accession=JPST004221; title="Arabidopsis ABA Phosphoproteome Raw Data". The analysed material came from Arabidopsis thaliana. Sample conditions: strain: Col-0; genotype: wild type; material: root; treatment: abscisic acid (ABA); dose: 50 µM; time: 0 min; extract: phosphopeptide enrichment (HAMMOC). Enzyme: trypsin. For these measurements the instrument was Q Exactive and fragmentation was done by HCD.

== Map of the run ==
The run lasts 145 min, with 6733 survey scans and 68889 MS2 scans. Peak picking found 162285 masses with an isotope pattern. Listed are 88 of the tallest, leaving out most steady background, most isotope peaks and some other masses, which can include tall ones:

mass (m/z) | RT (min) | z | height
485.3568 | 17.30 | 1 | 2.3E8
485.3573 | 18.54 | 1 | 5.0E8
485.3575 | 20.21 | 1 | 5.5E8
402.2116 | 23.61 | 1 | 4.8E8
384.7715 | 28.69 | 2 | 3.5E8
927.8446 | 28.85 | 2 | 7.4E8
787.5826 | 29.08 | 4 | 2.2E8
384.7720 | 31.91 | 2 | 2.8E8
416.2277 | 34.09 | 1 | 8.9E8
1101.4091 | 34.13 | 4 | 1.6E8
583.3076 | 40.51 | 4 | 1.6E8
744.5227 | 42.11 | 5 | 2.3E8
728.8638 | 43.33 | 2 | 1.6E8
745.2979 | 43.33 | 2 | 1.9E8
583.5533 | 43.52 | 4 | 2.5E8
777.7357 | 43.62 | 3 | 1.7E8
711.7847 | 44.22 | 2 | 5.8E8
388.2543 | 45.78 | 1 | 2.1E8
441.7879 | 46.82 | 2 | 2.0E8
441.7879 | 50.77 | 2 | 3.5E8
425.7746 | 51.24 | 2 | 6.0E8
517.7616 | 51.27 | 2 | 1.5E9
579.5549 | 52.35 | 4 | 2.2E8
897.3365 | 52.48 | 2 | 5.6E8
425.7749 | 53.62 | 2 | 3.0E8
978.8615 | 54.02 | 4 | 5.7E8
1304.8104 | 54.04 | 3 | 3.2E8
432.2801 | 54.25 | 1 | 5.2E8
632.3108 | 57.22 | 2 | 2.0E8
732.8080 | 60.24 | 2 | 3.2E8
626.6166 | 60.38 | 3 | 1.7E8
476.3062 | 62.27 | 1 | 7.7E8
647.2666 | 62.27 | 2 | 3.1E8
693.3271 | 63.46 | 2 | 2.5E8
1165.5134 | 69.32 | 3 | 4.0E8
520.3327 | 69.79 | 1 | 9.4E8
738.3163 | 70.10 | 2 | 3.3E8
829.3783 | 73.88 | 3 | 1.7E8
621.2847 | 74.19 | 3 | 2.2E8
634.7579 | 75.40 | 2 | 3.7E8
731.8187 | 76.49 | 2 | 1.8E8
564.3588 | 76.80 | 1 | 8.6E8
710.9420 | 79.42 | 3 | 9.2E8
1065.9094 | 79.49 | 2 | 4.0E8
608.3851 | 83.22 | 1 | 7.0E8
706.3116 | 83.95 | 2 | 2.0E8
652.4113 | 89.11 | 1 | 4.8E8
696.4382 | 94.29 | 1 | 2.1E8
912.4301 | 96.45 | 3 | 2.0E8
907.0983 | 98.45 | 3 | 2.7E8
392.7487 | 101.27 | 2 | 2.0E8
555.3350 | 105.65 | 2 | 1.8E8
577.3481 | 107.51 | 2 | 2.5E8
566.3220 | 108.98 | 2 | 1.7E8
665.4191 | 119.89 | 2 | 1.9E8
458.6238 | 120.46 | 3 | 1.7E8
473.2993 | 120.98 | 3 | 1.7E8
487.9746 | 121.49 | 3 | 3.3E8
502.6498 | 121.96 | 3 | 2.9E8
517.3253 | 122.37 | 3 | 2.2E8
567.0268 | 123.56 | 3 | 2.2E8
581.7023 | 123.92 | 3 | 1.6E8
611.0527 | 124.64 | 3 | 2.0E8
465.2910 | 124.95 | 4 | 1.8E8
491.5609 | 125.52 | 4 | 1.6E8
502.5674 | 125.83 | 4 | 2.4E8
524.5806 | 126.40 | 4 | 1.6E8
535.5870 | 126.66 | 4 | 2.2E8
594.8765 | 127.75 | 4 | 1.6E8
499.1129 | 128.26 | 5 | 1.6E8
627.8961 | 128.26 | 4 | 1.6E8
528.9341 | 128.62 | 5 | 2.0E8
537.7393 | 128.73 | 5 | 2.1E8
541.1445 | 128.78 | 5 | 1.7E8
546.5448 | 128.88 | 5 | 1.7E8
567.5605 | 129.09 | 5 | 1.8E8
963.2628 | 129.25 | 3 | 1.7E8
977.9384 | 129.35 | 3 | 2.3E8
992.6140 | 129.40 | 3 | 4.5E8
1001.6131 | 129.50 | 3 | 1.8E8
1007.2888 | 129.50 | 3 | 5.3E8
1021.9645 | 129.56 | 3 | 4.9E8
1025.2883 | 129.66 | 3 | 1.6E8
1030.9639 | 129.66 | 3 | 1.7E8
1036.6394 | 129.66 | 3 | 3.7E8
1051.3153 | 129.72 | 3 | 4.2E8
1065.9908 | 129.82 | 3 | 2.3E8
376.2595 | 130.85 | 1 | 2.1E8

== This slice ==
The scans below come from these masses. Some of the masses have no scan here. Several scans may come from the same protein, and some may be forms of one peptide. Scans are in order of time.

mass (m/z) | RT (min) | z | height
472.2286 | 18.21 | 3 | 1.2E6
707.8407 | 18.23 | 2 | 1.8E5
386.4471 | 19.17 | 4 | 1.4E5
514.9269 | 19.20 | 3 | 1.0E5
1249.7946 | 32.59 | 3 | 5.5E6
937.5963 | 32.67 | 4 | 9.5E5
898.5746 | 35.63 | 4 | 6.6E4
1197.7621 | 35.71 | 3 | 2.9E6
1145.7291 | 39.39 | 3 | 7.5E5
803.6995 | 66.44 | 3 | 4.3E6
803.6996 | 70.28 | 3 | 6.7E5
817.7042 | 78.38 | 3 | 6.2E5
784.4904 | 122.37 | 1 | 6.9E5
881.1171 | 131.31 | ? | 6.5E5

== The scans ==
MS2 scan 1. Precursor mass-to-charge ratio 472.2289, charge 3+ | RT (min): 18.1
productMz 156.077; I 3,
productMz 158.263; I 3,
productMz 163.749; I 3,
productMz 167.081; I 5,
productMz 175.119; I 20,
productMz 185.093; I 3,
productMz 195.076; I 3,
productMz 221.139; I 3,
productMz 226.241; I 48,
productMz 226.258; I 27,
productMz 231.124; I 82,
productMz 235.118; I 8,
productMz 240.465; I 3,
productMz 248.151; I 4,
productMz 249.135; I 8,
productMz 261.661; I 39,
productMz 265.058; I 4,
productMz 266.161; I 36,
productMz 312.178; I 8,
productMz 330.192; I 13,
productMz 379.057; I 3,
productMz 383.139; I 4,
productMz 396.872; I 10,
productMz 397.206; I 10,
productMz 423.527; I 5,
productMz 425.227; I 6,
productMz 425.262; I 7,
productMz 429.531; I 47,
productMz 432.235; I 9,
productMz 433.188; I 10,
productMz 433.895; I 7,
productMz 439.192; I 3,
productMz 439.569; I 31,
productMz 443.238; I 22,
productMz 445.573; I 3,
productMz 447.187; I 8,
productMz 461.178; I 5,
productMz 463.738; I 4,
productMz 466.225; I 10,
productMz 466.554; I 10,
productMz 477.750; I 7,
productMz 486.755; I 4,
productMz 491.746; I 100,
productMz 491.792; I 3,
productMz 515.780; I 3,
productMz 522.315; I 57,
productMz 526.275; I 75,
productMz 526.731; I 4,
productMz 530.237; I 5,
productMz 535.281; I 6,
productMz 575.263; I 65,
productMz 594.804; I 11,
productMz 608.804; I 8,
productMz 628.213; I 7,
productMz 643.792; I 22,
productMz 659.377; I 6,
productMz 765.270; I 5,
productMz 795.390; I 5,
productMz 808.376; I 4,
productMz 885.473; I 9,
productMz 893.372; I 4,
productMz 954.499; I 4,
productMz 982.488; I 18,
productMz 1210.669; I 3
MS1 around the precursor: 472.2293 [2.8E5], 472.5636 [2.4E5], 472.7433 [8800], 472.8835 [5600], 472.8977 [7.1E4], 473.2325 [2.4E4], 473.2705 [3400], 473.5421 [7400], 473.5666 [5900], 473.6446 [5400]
Interpretation: KHPS[Phospho]PEHPLHR
Chance of being right: 99%
Not ruled out: none in contention
Peaks accounted for: 175.12 is y1 +R, 312.18 is y2 +H, 425.26 is y3 +L, 522.32 is y4 +P, 261.66 is y4^2+, 659.38 is y5 +H, 330.19 is y5^2+, 885.47 is y7 +PE, 443.24 is y7^2+, 575.26 is y9^2+ +PS[Phospho], 643.79 is y10^2+ +H, 429.53 is y10^3+, 266.16 is b2 +KH, 893.37 is b7, 447.19 is b7^2+, 954.50 is y8-H3PO4, 477.75 is y8-H3PO4^2+, 526.28 is y9-H3PO4^2+, 594.80 is y10-H3PO4^2+, 248.15 is b2-H2O, 249.14 is b2-NH3, 432.24 is b4-H3PO4, 795.39 is b7-H3PO4, 439.57 is p-H3PO4^3+, 466.23 is p-H2O^3+, 466.55 is p-NH3^3+, 235.12 is HP internal, 265.06 is PS[Phospho] internal, 628.21 is PS[Phospho]PEH internal

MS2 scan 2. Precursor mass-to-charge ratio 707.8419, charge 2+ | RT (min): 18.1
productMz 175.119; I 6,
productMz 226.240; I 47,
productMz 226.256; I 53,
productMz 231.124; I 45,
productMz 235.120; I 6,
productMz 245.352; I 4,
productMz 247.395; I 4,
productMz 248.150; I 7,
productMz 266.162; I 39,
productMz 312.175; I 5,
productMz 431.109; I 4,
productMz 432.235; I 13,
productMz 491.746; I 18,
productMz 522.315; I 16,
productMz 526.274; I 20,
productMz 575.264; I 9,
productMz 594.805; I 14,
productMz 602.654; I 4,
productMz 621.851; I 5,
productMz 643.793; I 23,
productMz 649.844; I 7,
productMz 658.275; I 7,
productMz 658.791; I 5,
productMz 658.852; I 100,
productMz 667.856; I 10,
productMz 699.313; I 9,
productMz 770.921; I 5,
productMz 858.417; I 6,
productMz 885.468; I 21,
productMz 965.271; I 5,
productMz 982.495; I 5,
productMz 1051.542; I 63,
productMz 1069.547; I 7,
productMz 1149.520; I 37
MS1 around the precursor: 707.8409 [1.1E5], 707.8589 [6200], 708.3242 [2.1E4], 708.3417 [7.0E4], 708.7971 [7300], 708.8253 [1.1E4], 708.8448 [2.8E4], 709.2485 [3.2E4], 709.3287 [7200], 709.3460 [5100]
The same neutral mass as scan 1, at another charge and at about the same time. The peaks in common include scan 1's b2, y1, y2, y4, y7, y9^2+ and y10^2+.
Interpretation: KHPS[Phospho]PEHPLHR
Chance of being right: 99%
Not ruled out: none in contention
Peaks accounted for: 175.12 is y1 +R, 312.18 is y2 +H, 522.32 is y4 +PL, 885.47 is y7 +PEH, 1149.52 is y9 +PS[Phospho], 575.26 is y9^2+, 643.79 is y10^2+ +H, 266.16 is b2 +KH, 1051.54 is y9-H3PO4, 526.27 is y9-H3PO4^2+, 594.81 is y10-H3PO4^2+, 248.15 is b2-H2O, 432.24 is b4-H3PO4, 658.85 is p-H3PO4^2+, 235.12 is HP internal

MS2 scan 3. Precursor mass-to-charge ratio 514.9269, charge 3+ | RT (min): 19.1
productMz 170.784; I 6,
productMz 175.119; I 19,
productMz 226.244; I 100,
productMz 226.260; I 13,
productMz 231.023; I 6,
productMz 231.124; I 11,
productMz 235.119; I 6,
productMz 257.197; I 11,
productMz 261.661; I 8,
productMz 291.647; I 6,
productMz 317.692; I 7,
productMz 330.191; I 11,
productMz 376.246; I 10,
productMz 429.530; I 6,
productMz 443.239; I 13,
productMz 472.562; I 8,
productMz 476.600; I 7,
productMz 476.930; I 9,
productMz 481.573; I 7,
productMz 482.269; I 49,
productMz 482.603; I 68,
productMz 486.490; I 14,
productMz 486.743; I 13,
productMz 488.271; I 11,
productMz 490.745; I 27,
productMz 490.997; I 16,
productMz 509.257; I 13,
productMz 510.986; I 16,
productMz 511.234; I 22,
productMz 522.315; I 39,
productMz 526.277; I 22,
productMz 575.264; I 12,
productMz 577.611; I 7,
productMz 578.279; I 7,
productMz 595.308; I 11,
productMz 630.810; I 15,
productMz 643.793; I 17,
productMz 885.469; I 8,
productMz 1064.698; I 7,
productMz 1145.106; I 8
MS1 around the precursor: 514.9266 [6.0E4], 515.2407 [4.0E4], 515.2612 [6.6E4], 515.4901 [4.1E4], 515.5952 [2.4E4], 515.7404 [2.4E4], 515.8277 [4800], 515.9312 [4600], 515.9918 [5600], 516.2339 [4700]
Against scan 2, the neutral mass is about 128.09 Da heavier. The peaks in common include scan 2's y1, y4, y7, y9^2+ and y10^2+.
Interpretation: KKHPS[Phospho]PEHPLHR
Chance of being right: 99%
Not ruled out: none in contention
Peaks accounted for: 175.12 is y1 +R, 522.32 is y4 +PLH, 261.66 is y4^2+, 330.19 is y5^2+ +H, 885.47 is y7 +PE, 443.24 is y7^2+, 575.26 is y9^2+ +PS[Phospho], 643.79 is y10^2+ +H, 429.53 is y10^3+, 257.20 is b2 +KK, 511.23 is b8^2+, 526.28 is y9-H3PO4^2+, 376.25 is b3-H2O, 482.27 is p-H3PO4^3+, 509.26 is p-NH3^3+, 482.60 is p-H3PO4^3+ 13C

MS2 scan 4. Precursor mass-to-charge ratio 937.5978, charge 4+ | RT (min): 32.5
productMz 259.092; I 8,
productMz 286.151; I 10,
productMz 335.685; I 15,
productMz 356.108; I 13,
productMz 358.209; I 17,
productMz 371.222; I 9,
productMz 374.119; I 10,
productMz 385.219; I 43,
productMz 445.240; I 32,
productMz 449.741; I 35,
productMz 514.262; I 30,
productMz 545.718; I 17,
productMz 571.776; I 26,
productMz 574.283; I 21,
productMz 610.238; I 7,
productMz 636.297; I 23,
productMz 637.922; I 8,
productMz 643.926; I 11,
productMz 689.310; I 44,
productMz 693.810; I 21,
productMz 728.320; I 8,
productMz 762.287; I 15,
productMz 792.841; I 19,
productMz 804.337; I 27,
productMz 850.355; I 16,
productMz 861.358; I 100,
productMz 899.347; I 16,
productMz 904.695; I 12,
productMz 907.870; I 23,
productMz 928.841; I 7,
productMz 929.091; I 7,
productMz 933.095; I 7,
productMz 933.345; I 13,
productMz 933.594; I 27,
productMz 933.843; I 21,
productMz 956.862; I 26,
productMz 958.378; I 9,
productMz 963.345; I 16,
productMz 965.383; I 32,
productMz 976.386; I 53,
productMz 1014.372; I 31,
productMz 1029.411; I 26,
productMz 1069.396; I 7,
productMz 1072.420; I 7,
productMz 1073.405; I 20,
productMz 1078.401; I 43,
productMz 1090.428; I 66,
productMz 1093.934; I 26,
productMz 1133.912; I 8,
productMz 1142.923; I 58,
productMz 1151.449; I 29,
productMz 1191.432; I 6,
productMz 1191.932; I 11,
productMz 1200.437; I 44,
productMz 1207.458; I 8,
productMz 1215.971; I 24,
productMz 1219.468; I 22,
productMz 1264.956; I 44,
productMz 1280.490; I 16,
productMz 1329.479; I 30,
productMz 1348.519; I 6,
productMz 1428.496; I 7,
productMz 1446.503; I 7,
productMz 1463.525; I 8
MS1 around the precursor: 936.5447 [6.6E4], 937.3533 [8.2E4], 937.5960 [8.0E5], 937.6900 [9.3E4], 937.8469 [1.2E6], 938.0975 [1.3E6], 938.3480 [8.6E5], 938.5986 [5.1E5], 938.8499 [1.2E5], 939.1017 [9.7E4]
Interpretation: RREEVVEEDEDS[Phospho]EDDDQEDEENDGDDESNPK
Chance of being right: 99%
Not ruled out: none in contention
Peaks accounted for: 358.21 is y3 +NPK, 445.24 is y4 +S, 574.28 is y5 +E, 689.31 is y6 +D, 804.34 is y7 +D, 861.36 is y8 +G, 976.39 is y9 +D, 1090.43 is y10 +N, 545.72 is y10^2+, 1219.47 is y11 +E, 610.24 is y11^2+, 1348.52 is y12 +E, 286.15 is b4^2+, 335.69 is b5^2+ +V, 385.22 is b6^2+ +V, 449.74 is b7^2+ +E, 514.26 is b8^2+ +E, 571.78 is b9^2+ +D, 636.30 is b10^2+ +E, 693.81 is b11^2+ +D, 899.35 is b14^2+ +S[Phospho]ED, 956.86 is b15^2+ +D, 1014.37 is b16^2+ +D, 1078.40 is b17^2+ +Q, 1142.92 is b18^2+ +E, 762.29 is b18^3+, 1200.44 is b19^2+ +D, 1264.96 is b20^2+ +E, 1329.48 is b21^2+ +E, 958.38 is y9-H2O, 1072.42 is y10-H2O, 1073.41 is y10-NH3, 1446.50 is y13-NH3, 728.32 is b12-H3PO4^2+, 792.84 is b13-H3PO4^2+, 850.36 is b14-H3PO4^2+, 907.87 is b15-H3PO4^2+, 965.38 is b16-H3PO4^2+, 1029.41 is b17-H3PO4^2+, 1069.40 is b17-H2O^2+, 1093.93 is b18-H3PO4^2+, 1133.91 is b18-H2O^2+, 1151.45 is b19-H3PO4^2+, 1191.43 is b19-H2O^2+, 1191.93 is b19-NH3^2+, 1215.97 is b20-H3PO4^2+, 1280.49 is b21-H3PO4^2+, 933.10 is p-H2O^4+, 933.35 is p-NH3^4+, 259.09 is EE internal, 356.11 is EED-H2O internal, 374.12 is EED internal, 933.59 is p-NH3^4+ 13C, 933.84 is p-NH3^4+ 13C2

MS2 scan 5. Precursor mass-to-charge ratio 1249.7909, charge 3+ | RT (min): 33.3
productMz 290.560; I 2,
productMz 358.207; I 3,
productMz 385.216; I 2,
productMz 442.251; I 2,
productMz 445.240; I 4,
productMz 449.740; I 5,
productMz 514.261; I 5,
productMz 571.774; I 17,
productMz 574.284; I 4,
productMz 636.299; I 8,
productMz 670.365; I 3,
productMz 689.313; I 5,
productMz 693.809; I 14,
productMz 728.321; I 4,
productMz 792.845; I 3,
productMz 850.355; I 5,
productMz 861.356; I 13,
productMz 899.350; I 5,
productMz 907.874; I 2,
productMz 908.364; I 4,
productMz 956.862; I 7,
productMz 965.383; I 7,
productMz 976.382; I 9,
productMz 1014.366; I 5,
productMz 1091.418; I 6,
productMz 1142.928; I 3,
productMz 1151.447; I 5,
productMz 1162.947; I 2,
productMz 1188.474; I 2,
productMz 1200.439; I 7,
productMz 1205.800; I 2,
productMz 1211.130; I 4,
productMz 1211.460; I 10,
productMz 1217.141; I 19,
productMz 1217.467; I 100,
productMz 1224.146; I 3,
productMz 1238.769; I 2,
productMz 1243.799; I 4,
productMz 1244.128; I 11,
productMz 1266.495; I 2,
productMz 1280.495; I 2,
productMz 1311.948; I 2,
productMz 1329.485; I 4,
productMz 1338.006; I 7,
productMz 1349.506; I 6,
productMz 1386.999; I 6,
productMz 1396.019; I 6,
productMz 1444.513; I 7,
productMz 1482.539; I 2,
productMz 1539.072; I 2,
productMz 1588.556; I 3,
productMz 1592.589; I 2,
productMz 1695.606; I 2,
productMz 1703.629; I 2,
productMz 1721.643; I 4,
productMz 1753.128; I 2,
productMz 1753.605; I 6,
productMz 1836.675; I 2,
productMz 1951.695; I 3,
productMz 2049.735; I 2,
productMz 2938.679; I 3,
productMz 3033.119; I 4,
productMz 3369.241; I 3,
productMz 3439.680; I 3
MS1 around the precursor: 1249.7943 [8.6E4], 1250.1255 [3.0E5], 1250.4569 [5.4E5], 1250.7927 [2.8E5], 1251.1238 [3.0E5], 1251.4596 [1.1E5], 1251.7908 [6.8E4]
The same neutral mass as scan 4, in a different charge state. Shared peaks include that scan's b19^2+, b21^2+, y3, y4, y5, y6, y8 and y9.
Interpretation: RREEVVEEDEDS[Phospho]EDDDQEDEENDGDDESNPK
Chance of being right: 99%
Not ruled out: none in contention
Peaks accounted for: 358.21 is y3 +NPK, 445.24 is y4 +S, 574.28 is y5 +E, 689.31 is y6 +D, 861.36 is y8 +GD, 976.38 is y9 +D, 1592.59 is y14, 442.25 is b3 +RRE, 670.37 is b5 +EV, 385.22 is b6^2+ +V, 449.74 is b7^2+ +E, 514.26 is b8^2+ +E, 571.77 is b9^2+ +D, 636.30 is b10^2+ +E, 693.81 is b11^2+ +D, 899.35 is b14^2+ +S[Phospho]ED, 956.86 is b15^2+ +D, 1014.37 is b16^2+ +D, 1142.93 is b18^2+ +QE, 1200.44 is b19^2+ +D, 1329.49 is b21^2+ +EE, 1695.61 is b28^2+, 1703.63 is y15-NH3, 1311.95 is y23-H3PO4^2+, 728.32 is b12-H3PO4^2+, 792.85 is b13-H3PO4^2+, 850.36 is b14-H3PO4^2+, 907.87 is b15-H3PO4^2+, 965.38 is b16-H3PO4^2+, 1151.45 is b19-H3PO4^2+, 1280.50 is b21-H3PO4^2+, 1217.14 is p-H3PO4^3+, 1243.80 is p-H2O^3+, 1244.13 is p-NH3^3+

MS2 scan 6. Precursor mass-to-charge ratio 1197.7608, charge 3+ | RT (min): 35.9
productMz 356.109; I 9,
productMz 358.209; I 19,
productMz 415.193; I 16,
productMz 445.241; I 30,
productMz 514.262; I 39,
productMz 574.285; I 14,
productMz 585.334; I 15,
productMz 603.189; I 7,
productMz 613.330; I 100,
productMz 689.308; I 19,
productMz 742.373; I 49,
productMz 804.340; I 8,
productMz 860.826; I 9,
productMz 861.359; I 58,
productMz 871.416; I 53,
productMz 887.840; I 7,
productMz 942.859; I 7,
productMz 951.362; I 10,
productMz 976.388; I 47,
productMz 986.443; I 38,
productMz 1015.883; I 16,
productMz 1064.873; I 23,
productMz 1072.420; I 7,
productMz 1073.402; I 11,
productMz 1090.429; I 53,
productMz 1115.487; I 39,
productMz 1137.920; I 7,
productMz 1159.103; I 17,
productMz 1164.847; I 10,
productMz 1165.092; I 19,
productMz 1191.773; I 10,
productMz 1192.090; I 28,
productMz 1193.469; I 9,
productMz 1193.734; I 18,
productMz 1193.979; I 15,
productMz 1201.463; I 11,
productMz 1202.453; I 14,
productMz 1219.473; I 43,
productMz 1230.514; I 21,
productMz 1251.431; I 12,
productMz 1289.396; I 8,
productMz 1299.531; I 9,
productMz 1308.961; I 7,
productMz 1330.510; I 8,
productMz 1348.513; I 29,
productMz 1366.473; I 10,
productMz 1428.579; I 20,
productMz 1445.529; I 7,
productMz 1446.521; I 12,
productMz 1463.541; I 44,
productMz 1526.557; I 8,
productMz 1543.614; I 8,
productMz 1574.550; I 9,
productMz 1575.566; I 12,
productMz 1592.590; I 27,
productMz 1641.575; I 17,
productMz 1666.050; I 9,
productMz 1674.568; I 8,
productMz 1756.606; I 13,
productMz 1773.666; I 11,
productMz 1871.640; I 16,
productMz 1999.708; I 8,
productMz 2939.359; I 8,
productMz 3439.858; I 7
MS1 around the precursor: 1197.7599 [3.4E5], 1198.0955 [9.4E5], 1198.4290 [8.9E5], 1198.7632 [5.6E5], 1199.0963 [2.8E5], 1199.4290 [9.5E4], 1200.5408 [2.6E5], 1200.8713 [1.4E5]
Compared with scan 5, this peptide measures about 156.09 Da lighter. Shared peaks include that scan's y3, y4, y5, y6, y8, y9 and y14. Shifted by that mass, divided by the ion's charge: scan 5's b5 to 514.26 (b4 here), b18^2+ to 1064.87 (b17^2+ here), b21^2+ to 1251.43 (b20^2+ here).
Interpretation: REEVVEEDEDS[Phospho]EDDDQEDEENDGDDESNPK
Chance of being right: 99%
Not ruled out: none in contention
Peaks accounted for: 358.21 is y3 +NPK, 445.24 is y4 +S, 574.29 is y5 +E, 689.31 is y6 +D, 804.34 is y7 +D, 861.36 is y8 +G, 976.39 is y9 +D, 1090.43 is y10 +N, 1219.47 is y11 +E, 1348.51 is y12 +E, 1463.54 is y13 +D, 1592.59 is y14 +E, 860.83 is y15^2+ +Q, 415.19 is b3 +REE, 514.26 is b4 +V, 613.33 is b5 +V, 742.37 is b6 +E, 871.42 is b7 +E, 986.44 is b8 +D, 1115.49 is b9 +E, 1230.51 is b10 +D, 1526.56 is b12 +S[Phospho]E, 1641.58 is b13 +D, 1756.61 is b14 +D, 1871.64 is b15 +D, 1999.71 is b16 +Q, 1064.87 is b17^2+ +E, 1251.43 is b20^2+ +DEE, 1674.57 is b28^2+, 1072.42 is y10-H2O, 1073.40 is y10-NH3, 1201.46 is y11-H2O, 1202.45 is y11-NH3, 1330.51 is y12-H2O, 1445.53 is y13-H2O, 1446.52 is y13-NH3, 1575.57 is y14-NH3, 1299.53 is b11-H3PO4, 1428.58 is b12-H3PO4, 1543.61 is b13-H3PO4, 1773.67 is b15-H3PO4, 951.36 is b16-H3PO4^2+, 1015.88 is b17-H3PO4^2+, 1137.92 is b19-H3PO4^2+, 1666.05 is b28-NH3^2+, 585.33 is a5, 1165.09 is p-H3PO4^3+, 1192.09 is p-NH3^3+

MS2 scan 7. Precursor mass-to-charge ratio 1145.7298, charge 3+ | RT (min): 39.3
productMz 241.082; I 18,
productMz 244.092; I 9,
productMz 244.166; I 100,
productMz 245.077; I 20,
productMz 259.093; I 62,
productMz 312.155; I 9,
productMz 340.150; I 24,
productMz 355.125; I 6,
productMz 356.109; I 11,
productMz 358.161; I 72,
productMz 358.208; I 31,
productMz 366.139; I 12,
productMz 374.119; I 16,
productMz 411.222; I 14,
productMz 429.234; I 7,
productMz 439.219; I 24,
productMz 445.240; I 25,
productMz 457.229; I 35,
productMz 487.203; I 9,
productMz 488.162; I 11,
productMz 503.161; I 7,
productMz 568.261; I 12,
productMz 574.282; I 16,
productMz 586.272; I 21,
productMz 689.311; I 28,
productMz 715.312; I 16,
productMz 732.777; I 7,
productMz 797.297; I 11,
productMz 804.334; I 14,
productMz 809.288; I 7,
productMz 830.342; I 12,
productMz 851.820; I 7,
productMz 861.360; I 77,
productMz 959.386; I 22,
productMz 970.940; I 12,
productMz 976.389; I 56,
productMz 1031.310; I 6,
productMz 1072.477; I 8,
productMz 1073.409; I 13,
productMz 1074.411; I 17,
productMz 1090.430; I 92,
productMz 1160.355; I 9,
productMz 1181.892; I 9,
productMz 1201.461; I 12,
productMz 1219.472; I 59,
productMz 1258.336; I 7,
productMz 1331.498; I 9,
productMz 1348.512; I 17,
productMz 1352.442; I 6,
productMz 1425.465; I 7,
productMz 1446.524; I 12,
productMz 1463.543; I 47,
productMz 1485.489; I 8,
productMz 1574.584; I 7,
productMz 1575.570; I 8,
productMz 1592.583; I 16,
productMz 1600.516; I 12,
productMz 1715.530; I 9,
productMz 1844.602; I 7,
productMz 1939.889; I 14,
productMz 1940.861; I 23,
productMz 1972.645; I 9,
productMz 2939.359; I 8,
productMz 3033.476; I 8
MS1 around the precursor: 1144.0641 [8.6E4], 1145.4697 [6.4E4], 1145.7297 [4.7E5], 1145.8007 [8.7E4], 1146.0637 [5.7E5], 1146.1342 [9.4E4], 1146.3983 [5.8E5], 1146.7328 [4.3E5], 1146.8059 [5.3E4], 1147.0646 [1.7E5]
Against scan 6, this peptide measures about 156.09 Da lighter. Recurring here: scan 6's y7, y8, y9, y10, y11, y12, y13 and y14. Shifted by that mass: scan 6's b3 to 259.09 (b2 here), b4 to 358.16 (b3 here), b5 to 457.23 (b4 here), b6 to 586.27 (b5 here), b7 to 715.31 (b6 here).
Interpretation: EEVVEEDEDS[Phospho]EDDDQEDEENDGDDESNPK
Chance of being right: 99%
Not ruled out: none in contention
Peaks accounted for: 244.17 is y2 +PK, 358.21 is y3 +N, 445.24 is y4 +S, 574.28 is y5 +E, 689.31 is y6 +D, 804.33 is y7 +D, 861.36 is y8 +G, 976.39 is y9 +D, 1090.43 is y10 +N, 1219.47 is y11 +E, 1348.51 is y12 +E, 1463.54 is y13 +D, 1592.58 is y14 +E, 1425.47 is y24^2+, 259.09 is b2 +EE, 358.16 is b3 +V, 457.23 is b4 +V, 586.27 is b5 +E, 715.31 is b6 +E, 830.34 is b7 +D, 959.39 is b8 +E, 1074.41 is b9 +D, 1485.49 is b12 +S[Phospho]ED, 1600.52 is b13 +D, 1715.53 is b14 +D, 1972.65 is b16 +QE, 1073.41 is y10-NH3, 1201.46 is y11-H2O, 1331.50 is y12-NH3, 1446.52 is y13-NH3, 1574.58 is y14-H2O, 1575.57 is y14-NH3, 851.82 is y15-H2O^2+, 241.08 is b2-H2O, 340.15 is b3-H2O, 439.22 is b4-H2O, 568.26 is b5-H2O, 1352.44 is b11-H2O, 429.23 is a4, 244.09 is DQ internal, 245.08 is ED internal, 356.11 is EED-H2O internal, 374.12 is EED internal, 488.16 is DDQE internal, 503.16 is EEDE internal

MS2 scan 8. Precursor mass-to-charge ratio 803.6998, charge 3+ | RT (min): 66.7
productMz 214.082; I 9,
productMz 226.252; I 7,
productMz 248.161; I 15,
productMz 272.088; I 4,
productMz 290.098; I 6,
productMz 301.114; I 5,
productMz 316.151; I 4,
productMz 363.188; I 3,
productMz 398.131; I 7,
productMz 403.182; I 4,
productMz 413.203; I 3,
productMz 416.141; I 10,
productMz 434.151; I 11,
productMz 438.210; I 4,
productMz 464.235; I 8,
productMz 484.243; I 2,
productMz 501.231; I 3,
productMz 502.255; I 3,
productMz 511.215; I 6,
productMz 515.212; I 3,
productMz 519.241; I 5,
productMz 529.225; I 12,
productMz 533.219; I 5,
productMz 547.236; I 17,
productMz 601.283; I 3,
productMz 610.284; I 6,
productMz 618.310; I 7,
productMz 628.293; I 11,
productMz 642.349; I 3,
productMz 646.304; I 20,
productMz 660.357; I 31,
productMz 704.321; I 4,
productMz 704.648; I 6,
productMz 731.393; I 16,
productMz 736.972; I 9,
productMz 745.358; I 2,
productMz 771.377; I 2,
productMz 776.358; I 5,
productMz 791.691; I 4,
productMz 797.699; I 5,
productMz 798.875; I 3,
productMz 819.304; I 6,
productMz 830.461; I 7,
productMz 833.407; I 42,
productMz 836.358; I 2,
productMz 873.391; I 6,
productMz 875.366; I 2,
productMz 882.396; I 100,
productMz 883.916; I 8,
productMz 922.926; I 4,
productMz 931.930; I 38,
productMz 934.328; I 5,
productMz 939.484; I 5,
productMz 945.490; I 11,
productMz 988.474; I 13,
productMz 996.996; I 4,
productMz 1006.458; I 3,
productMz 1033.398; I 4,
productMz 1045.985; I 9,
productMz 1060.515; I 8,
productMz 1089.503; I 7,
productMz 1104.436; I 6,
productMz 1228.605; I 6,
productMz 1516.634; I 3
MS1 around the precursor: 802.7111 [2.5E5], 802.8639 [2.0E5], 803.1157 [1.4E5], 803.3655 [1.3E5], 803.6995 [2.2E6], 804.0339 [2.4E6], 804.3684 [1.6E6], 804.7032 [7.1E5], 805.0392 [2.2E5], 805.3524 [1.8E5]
Interpretation: GSSSDIVPDRS[Phospho]PADDVAPVTDTK
Chance of being right: 99%
Not ruled out: none in contention
Peaks accounted for: 248.16 is y2 +TK, 363.19 is y3 +D, 464.24 is y4 +T, 660.36 is y6 +PV, 731.39 is y7 +A, 830.46 is y8 +V, 945.49 is y9 +D, 1060.52 is y10 +D, 1228.61 is y12 +PA, 776.36 is y14^2+ +RS[Phospho], 882.40 is y16^2+ +PD, 931.93 is y17^2+ +V, 988.47 is y18^2+ +I, 1045.99 is y19^2+ +D, 1089.50 is y20^2+ +S, 434.15 is b5, 547.24 is b6 +I, 646.30 is b7 +V, 875.37 is b17^2+, 642.35 is y6-H2O, 833.41 is y16-H3PO4^2+, 873.39 is y16-H2O^2+, 922.93 is y17-H2O^2+, 939.48 is y18-H3PO4^2+, 997.00 is y19-H3PO4^2+, 214.08 is b3-H2O, 301.11 is b4-H2O, 416.14 is b5-H2O, 529.23 is b6-H2O, 628.29 is b7-H2O, 519.24 is a6, 618.31 is a7, 797.70 is p-H2O^3+, 272.09 is SSD-H2O internal, 290.10 is SSD internal, 316.15 is SDI internal, 403.18 is SSDI internal, 413.20 is PVTD internal

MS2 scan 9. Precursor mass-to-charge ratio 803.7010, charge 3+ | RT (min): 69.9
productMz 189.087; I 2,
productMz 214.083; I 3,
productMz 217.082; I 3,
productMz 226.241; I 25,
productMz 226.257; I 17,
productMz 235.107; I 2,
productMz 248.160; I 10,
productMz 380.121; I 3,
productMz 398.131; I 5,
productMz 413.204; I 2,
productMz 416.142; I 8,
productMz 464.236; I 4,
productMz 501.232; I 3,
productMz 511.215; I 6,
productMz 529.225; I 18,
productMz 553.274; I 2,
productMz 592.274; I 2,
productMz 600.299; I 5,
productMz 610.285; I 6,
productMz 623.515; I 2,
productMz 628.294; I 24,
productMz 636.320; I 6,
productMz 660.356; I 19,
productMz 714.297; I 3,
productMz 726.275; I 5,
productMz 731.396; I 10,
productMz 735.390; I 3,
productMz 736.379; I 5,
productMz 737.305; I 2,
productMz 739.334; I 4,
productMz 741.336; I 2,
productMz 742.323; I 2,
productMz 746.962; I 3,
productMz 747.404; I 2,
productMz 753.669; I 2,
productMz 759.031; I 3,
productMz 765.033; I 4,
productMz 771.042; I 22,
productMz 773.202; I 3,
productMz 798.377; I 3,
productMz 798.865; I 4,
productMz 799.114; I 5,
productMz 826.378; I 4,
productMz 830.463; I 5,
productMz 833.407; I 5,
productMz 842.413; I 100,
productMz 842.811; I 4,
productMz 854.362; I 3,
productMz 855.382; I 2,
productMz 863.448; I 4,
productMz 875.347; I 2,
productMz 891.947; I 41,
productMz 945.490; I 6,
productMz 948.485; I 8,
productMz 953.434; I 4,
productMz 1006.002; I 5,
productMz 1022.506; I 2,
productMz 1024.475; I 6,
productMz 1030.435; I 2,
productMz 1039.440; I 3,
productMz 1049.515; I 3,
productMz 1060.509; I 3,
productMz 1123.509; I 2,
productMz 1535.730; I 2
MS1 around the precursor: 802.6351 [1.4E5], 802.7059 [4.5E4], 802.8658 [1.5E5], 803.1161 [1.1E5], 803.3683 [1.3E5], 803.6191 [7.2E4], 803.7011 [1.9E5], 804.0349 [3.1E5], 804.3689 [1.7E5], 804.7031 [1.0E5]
Interpretation: GS[Phospho]SSDIVPDRSPADDVAPVTDTK
Chance of being right: 50%
Not ruled out: GSS[Phospho]SDIVPDRSPADDVAPVTDTK, 45%; GSSS[Phospho]DIVPDRSPADDVAPVTDTK, 5%
Peaks accounted for (top candidate): 248.16 is y2 +TK, 464.24 is y4 +TD, 660.36 is y6 +PV, 731.40 is y7 +A, 830.46 is y8 +V, 945.49 is y9 +D, 1060.51 is y10 +D, 736.38 is y14^2+, 842.41 is y16^2+ +PD, 891.95 is y17^2+ +V, 948.49 is y18^2+ +I, 1006.00 is y19^2+ +D, 1049.52 is y20^2+ +S, 726.28 is b7, 833.41 is y16-H2O^2+, 214.08 is b3-H3PO4, 416.14 is b5-H3PO4, 529.23 is b6-H3PO4, 628.29 is b7-H3PO4, 741.34 is b15-H3PO4^2+, 826.38 is b17-H3PO4^2+, 771.04 is p-H3PO4^3+, 189.09 is TD-CO internal, 217.08 is TD internal, 413.20 is PVTD internal, 553.27 is PDRSP internal

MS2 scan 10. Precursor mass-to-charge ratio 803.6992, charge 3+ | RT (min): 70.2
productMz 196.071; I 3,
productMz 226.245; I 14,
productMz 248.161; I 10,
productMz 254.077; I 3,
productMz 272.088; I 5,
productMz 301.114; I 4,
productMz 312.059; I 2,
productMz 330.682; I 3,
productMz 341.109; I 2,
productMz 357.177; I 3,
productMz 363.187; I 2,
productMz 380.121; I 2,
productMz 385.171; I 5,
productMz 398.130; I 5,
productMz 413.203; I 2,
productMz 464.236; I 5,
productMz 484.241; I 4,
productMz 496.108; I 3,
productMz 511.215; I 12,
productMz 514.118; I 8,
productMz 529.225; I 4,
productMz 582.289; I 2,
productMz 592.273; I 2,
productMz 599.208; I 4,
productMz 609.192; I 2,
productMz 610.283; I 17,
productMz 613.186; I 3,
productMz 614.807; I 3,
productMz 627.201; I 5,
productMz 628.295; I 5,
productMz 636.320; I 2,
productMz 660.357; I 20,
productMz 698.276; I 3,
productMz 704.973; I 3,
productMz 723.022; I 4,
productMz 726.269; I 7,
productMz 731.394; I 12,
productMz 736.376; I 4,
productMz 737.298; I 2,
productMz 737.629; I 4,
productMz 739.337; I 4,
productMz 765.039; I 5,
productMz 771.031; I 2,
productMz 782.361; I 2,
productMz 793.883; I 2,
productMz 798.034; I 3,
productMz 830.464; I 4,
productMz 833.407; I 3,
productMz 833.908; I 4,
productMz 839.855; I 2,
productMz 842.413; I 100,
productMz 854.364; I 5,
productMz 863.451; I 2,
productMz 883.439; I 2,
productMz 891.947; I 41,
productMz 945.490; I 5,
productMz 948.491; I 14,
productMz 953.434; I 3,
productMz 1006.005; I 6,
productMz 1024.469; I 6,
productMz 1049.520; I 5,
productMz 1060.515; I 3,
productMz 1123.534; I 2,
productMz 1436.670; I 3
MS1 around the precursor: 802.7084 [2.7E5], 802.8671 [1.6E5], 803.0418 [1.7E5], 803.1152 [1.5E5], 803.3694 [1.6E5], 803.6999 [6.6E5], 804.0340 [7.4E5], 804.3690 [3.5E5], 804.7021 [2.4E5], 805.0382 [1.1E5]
The same precursor as scan 8, but 4 min later. A modification may sit on another residue here, which would move the fragments between the two sites. Recurring here: scan 8's y2, y3, y4, y6, y7, y8, y9 and y10.
Interpretation: GS[Phospho]SSDIVPDRSPADDVAPVTDTK
Chance of being right: 55%
Not ruled out: GSS[Phospho]SDIVPDRSPADDVAPVTDTK, 45%
Peaks accounted for (top candidate): 248.16 is y2 +TK, 363.19 is y3 +D, 464.24 is y4 +T, 660.36 is y6 +PV, 330.68 is y6^2+, 731.39 is y7 +A, 830.46 is y8 +V, 945.49 is y9 +D, 1060.52 is y10 +D, 614.81 is y12^2+ +PA, 736.38 is y14^2+ +RS, 793.88 is y15^2+ +D, 842.41 is y16^2+ +P, 891.95 is y17^2+ +V, 948.49 is y18^2+ +I, 1006.01 is y19^2+ +D, 1049.52 is y20^2+ +S, 312.06 is b3 +GS[Phospho]S, 514.12 is b5 +SD, 627.20 is b6 +I, 726.27 is b7 +V, 839.86 is b16^2+, 833.41 is y16-H2O^2+, 883.44 is y17-NH3^2+, 301.11 is b4-H3PO4, 496.11 is b5-H2O, 529.23 is b6-H3PO4, 609.19 is b6-H2O, 628.30 is b7-H3PO4, 599.21 is a6, 698.28 is a7, 413.20 is PVTD internal, 833.91 is y16-H2O^2+ 13C

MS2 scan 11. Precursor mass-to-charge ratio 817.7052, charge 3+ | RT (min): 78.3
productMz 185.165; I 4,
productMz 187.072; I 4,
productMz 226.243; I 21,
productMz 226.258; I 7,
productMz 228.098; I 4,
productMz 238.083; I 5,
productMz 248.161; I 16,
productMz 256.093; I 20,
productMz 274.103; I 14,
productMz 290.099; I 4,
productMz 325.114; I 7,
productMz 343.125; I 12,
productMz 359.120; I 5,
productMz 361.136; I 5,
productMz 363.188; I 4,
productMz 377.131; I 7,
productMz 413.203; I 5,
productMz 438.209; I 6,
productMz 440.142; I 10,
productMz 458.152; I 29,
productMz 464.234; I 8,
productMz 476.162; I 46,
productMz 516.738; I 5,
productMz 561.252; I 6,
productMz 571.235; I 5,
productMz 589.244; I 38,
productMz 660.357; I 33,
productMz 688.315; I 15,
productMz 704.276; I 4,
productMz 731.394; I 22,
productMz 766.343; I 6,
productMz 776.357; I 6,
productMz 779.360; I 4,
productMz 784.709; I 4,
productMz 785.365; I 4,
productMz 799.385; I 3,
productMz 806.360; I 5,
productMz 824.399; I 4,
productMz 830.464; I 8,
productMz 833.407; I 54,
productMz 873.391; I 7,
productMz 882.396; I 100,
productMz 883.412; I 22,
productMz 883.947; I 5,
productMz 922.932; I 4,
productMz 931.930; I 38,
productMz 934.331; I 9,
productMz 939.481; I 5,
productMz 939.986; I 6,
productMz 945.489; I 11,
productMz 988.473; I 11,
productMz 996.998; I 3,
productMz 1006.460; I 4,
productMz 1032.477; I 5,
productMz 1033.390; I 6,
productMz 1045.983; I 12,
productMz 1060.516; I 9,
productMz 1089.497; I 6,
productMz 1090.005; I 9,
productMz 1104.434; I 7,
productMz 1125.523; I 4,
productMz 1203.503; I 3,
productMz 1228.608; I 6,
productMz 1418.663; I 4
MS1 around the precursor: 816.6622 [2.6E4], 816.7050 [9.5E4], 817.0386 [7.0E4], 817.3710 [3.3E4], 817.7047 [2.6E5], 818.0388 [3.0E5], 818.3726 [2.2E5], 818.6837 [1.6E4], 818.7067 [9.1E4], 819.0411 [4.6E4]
Relative to scan 8, the neutral mass is about 42.02 Da heavier. Shared peaks include that scan's y10, y12, y14^2+, y16^2+, y17^2+, y18^2+, y19^2+ and y20^2+. Moved by the same mass: that scan's b5 to 476.16, b6 to 589.24, b7 to 688.32.
Interpretation: [Acetyl]-GSSSDIVPDRS[Phospho]PADDVAPVTDTK
Chance of being right: 99%
Not ruled out: none in contention
Peaks accounted for: 248.16 is y2 +TK, 363.19 is y3 +D, 464.23 is y4 +T, 660.36 is y6 +PV, 731.39 is y7 +A, 830.46 is y8 +V, 945.49 is y9 +D, 1060.52 is y10 +D, 1228.61 is y12 +PA, 776.36 is y14^2+ +RS[Phospho], 882.40 is y16^2+ +PD, 931.93 is y17^2+ +V, 988.47 is y18^2+ +I, 1045.98 is y19^2+ +D, 1089.50 is y20^2+ +S, 187.07 is b2 +[Acetyl]-GS, 274.10 is b3 +S, 361.14 is b4 +S, 476.16 is b5 +D, 589.24 is b6 +I, 688.32 is b7 +V, 785.37 is b8 +P, 833.41 is y16-H3PO4^2+, 873.39 is y16-H2O^2+, 922.93 is y17-H2O^2+, 939.48 is y18-H3PO4^2+, 997.00 is y19-H3PO4^2+, 256.09 is b3-H2O, 343.13 is b4-H2O, 458.15 is b5-H2O, 571.24 is b6-H2O, 1125.52 is b11-H3PO4, 561.25 is a6, 290.10 is SSD internal, 377.13 is SSSD internal, 413.20 is PVTD internal, 704.28 is PDRS[Phospho]PA internal, 939.99 is y18-H3PO4^2+ 13C, 1090.01 is y20^2+ 13C

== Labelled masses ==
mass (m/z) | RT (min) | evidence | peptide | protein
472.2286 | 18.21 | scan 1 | KHPS[Phospho]PEHPLHR | DDR4
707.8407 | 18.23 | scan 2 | KHPS[Phospho]PEHPLHR | DDR4
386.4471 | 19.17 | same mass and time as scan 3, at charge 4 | KKHPS[Phospho]PEHPLHR | DDR4
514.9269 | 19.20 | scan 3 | KKHPS[Phospho]PEHPLHR | DDR4
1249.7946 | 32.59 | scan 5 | RREEVVEEDEDS[Phospho]EDDDQEDEENDGDDESNPK | DDR4
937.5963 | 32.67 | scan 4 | RREEVVEEDEDS[Phospho]EDDDQEDEENDGDDESNPK | DDR4
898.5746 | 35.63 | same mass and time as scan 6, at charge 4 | REEVVEEDEDS[Phospho]EDDDQEDEENDGDDESNPK | DDR4
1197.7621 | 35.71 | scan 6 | REEVVEEDEDS[Phospho]EDDDQEDEENDGDDESNPK | DDR4
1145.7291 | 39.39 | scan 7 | EEVVEEDEDS[Phospho]EDDDQEDEENDGDDESNPK | DDR4
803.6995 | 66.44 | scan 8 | GSSSDIVPDRS[Phospho]PADDVAPVTDTK | DDR4
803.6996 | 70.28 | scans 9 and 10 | GS[Phospho]SSDIVPDRSPADDVAPVTDTK (site uncertain) | DDR4
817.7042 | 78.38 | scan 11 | [Acetyl]-GSSSDIVPDRS[Phospho]PADDVAPVTDTK | DDR4
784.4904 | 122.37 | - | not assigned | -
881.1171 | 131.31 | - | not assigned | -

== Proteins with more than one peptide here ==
- Scans 1, 2, 3, 4, 5, 6, 7, 8, 9, 10 and 11: 6 peptides of DDT domain-containing protein DDR4 (DDR4, F4IDY7). These scans cover residues 2-24, 74-104 and 428-439 of its 750 residues.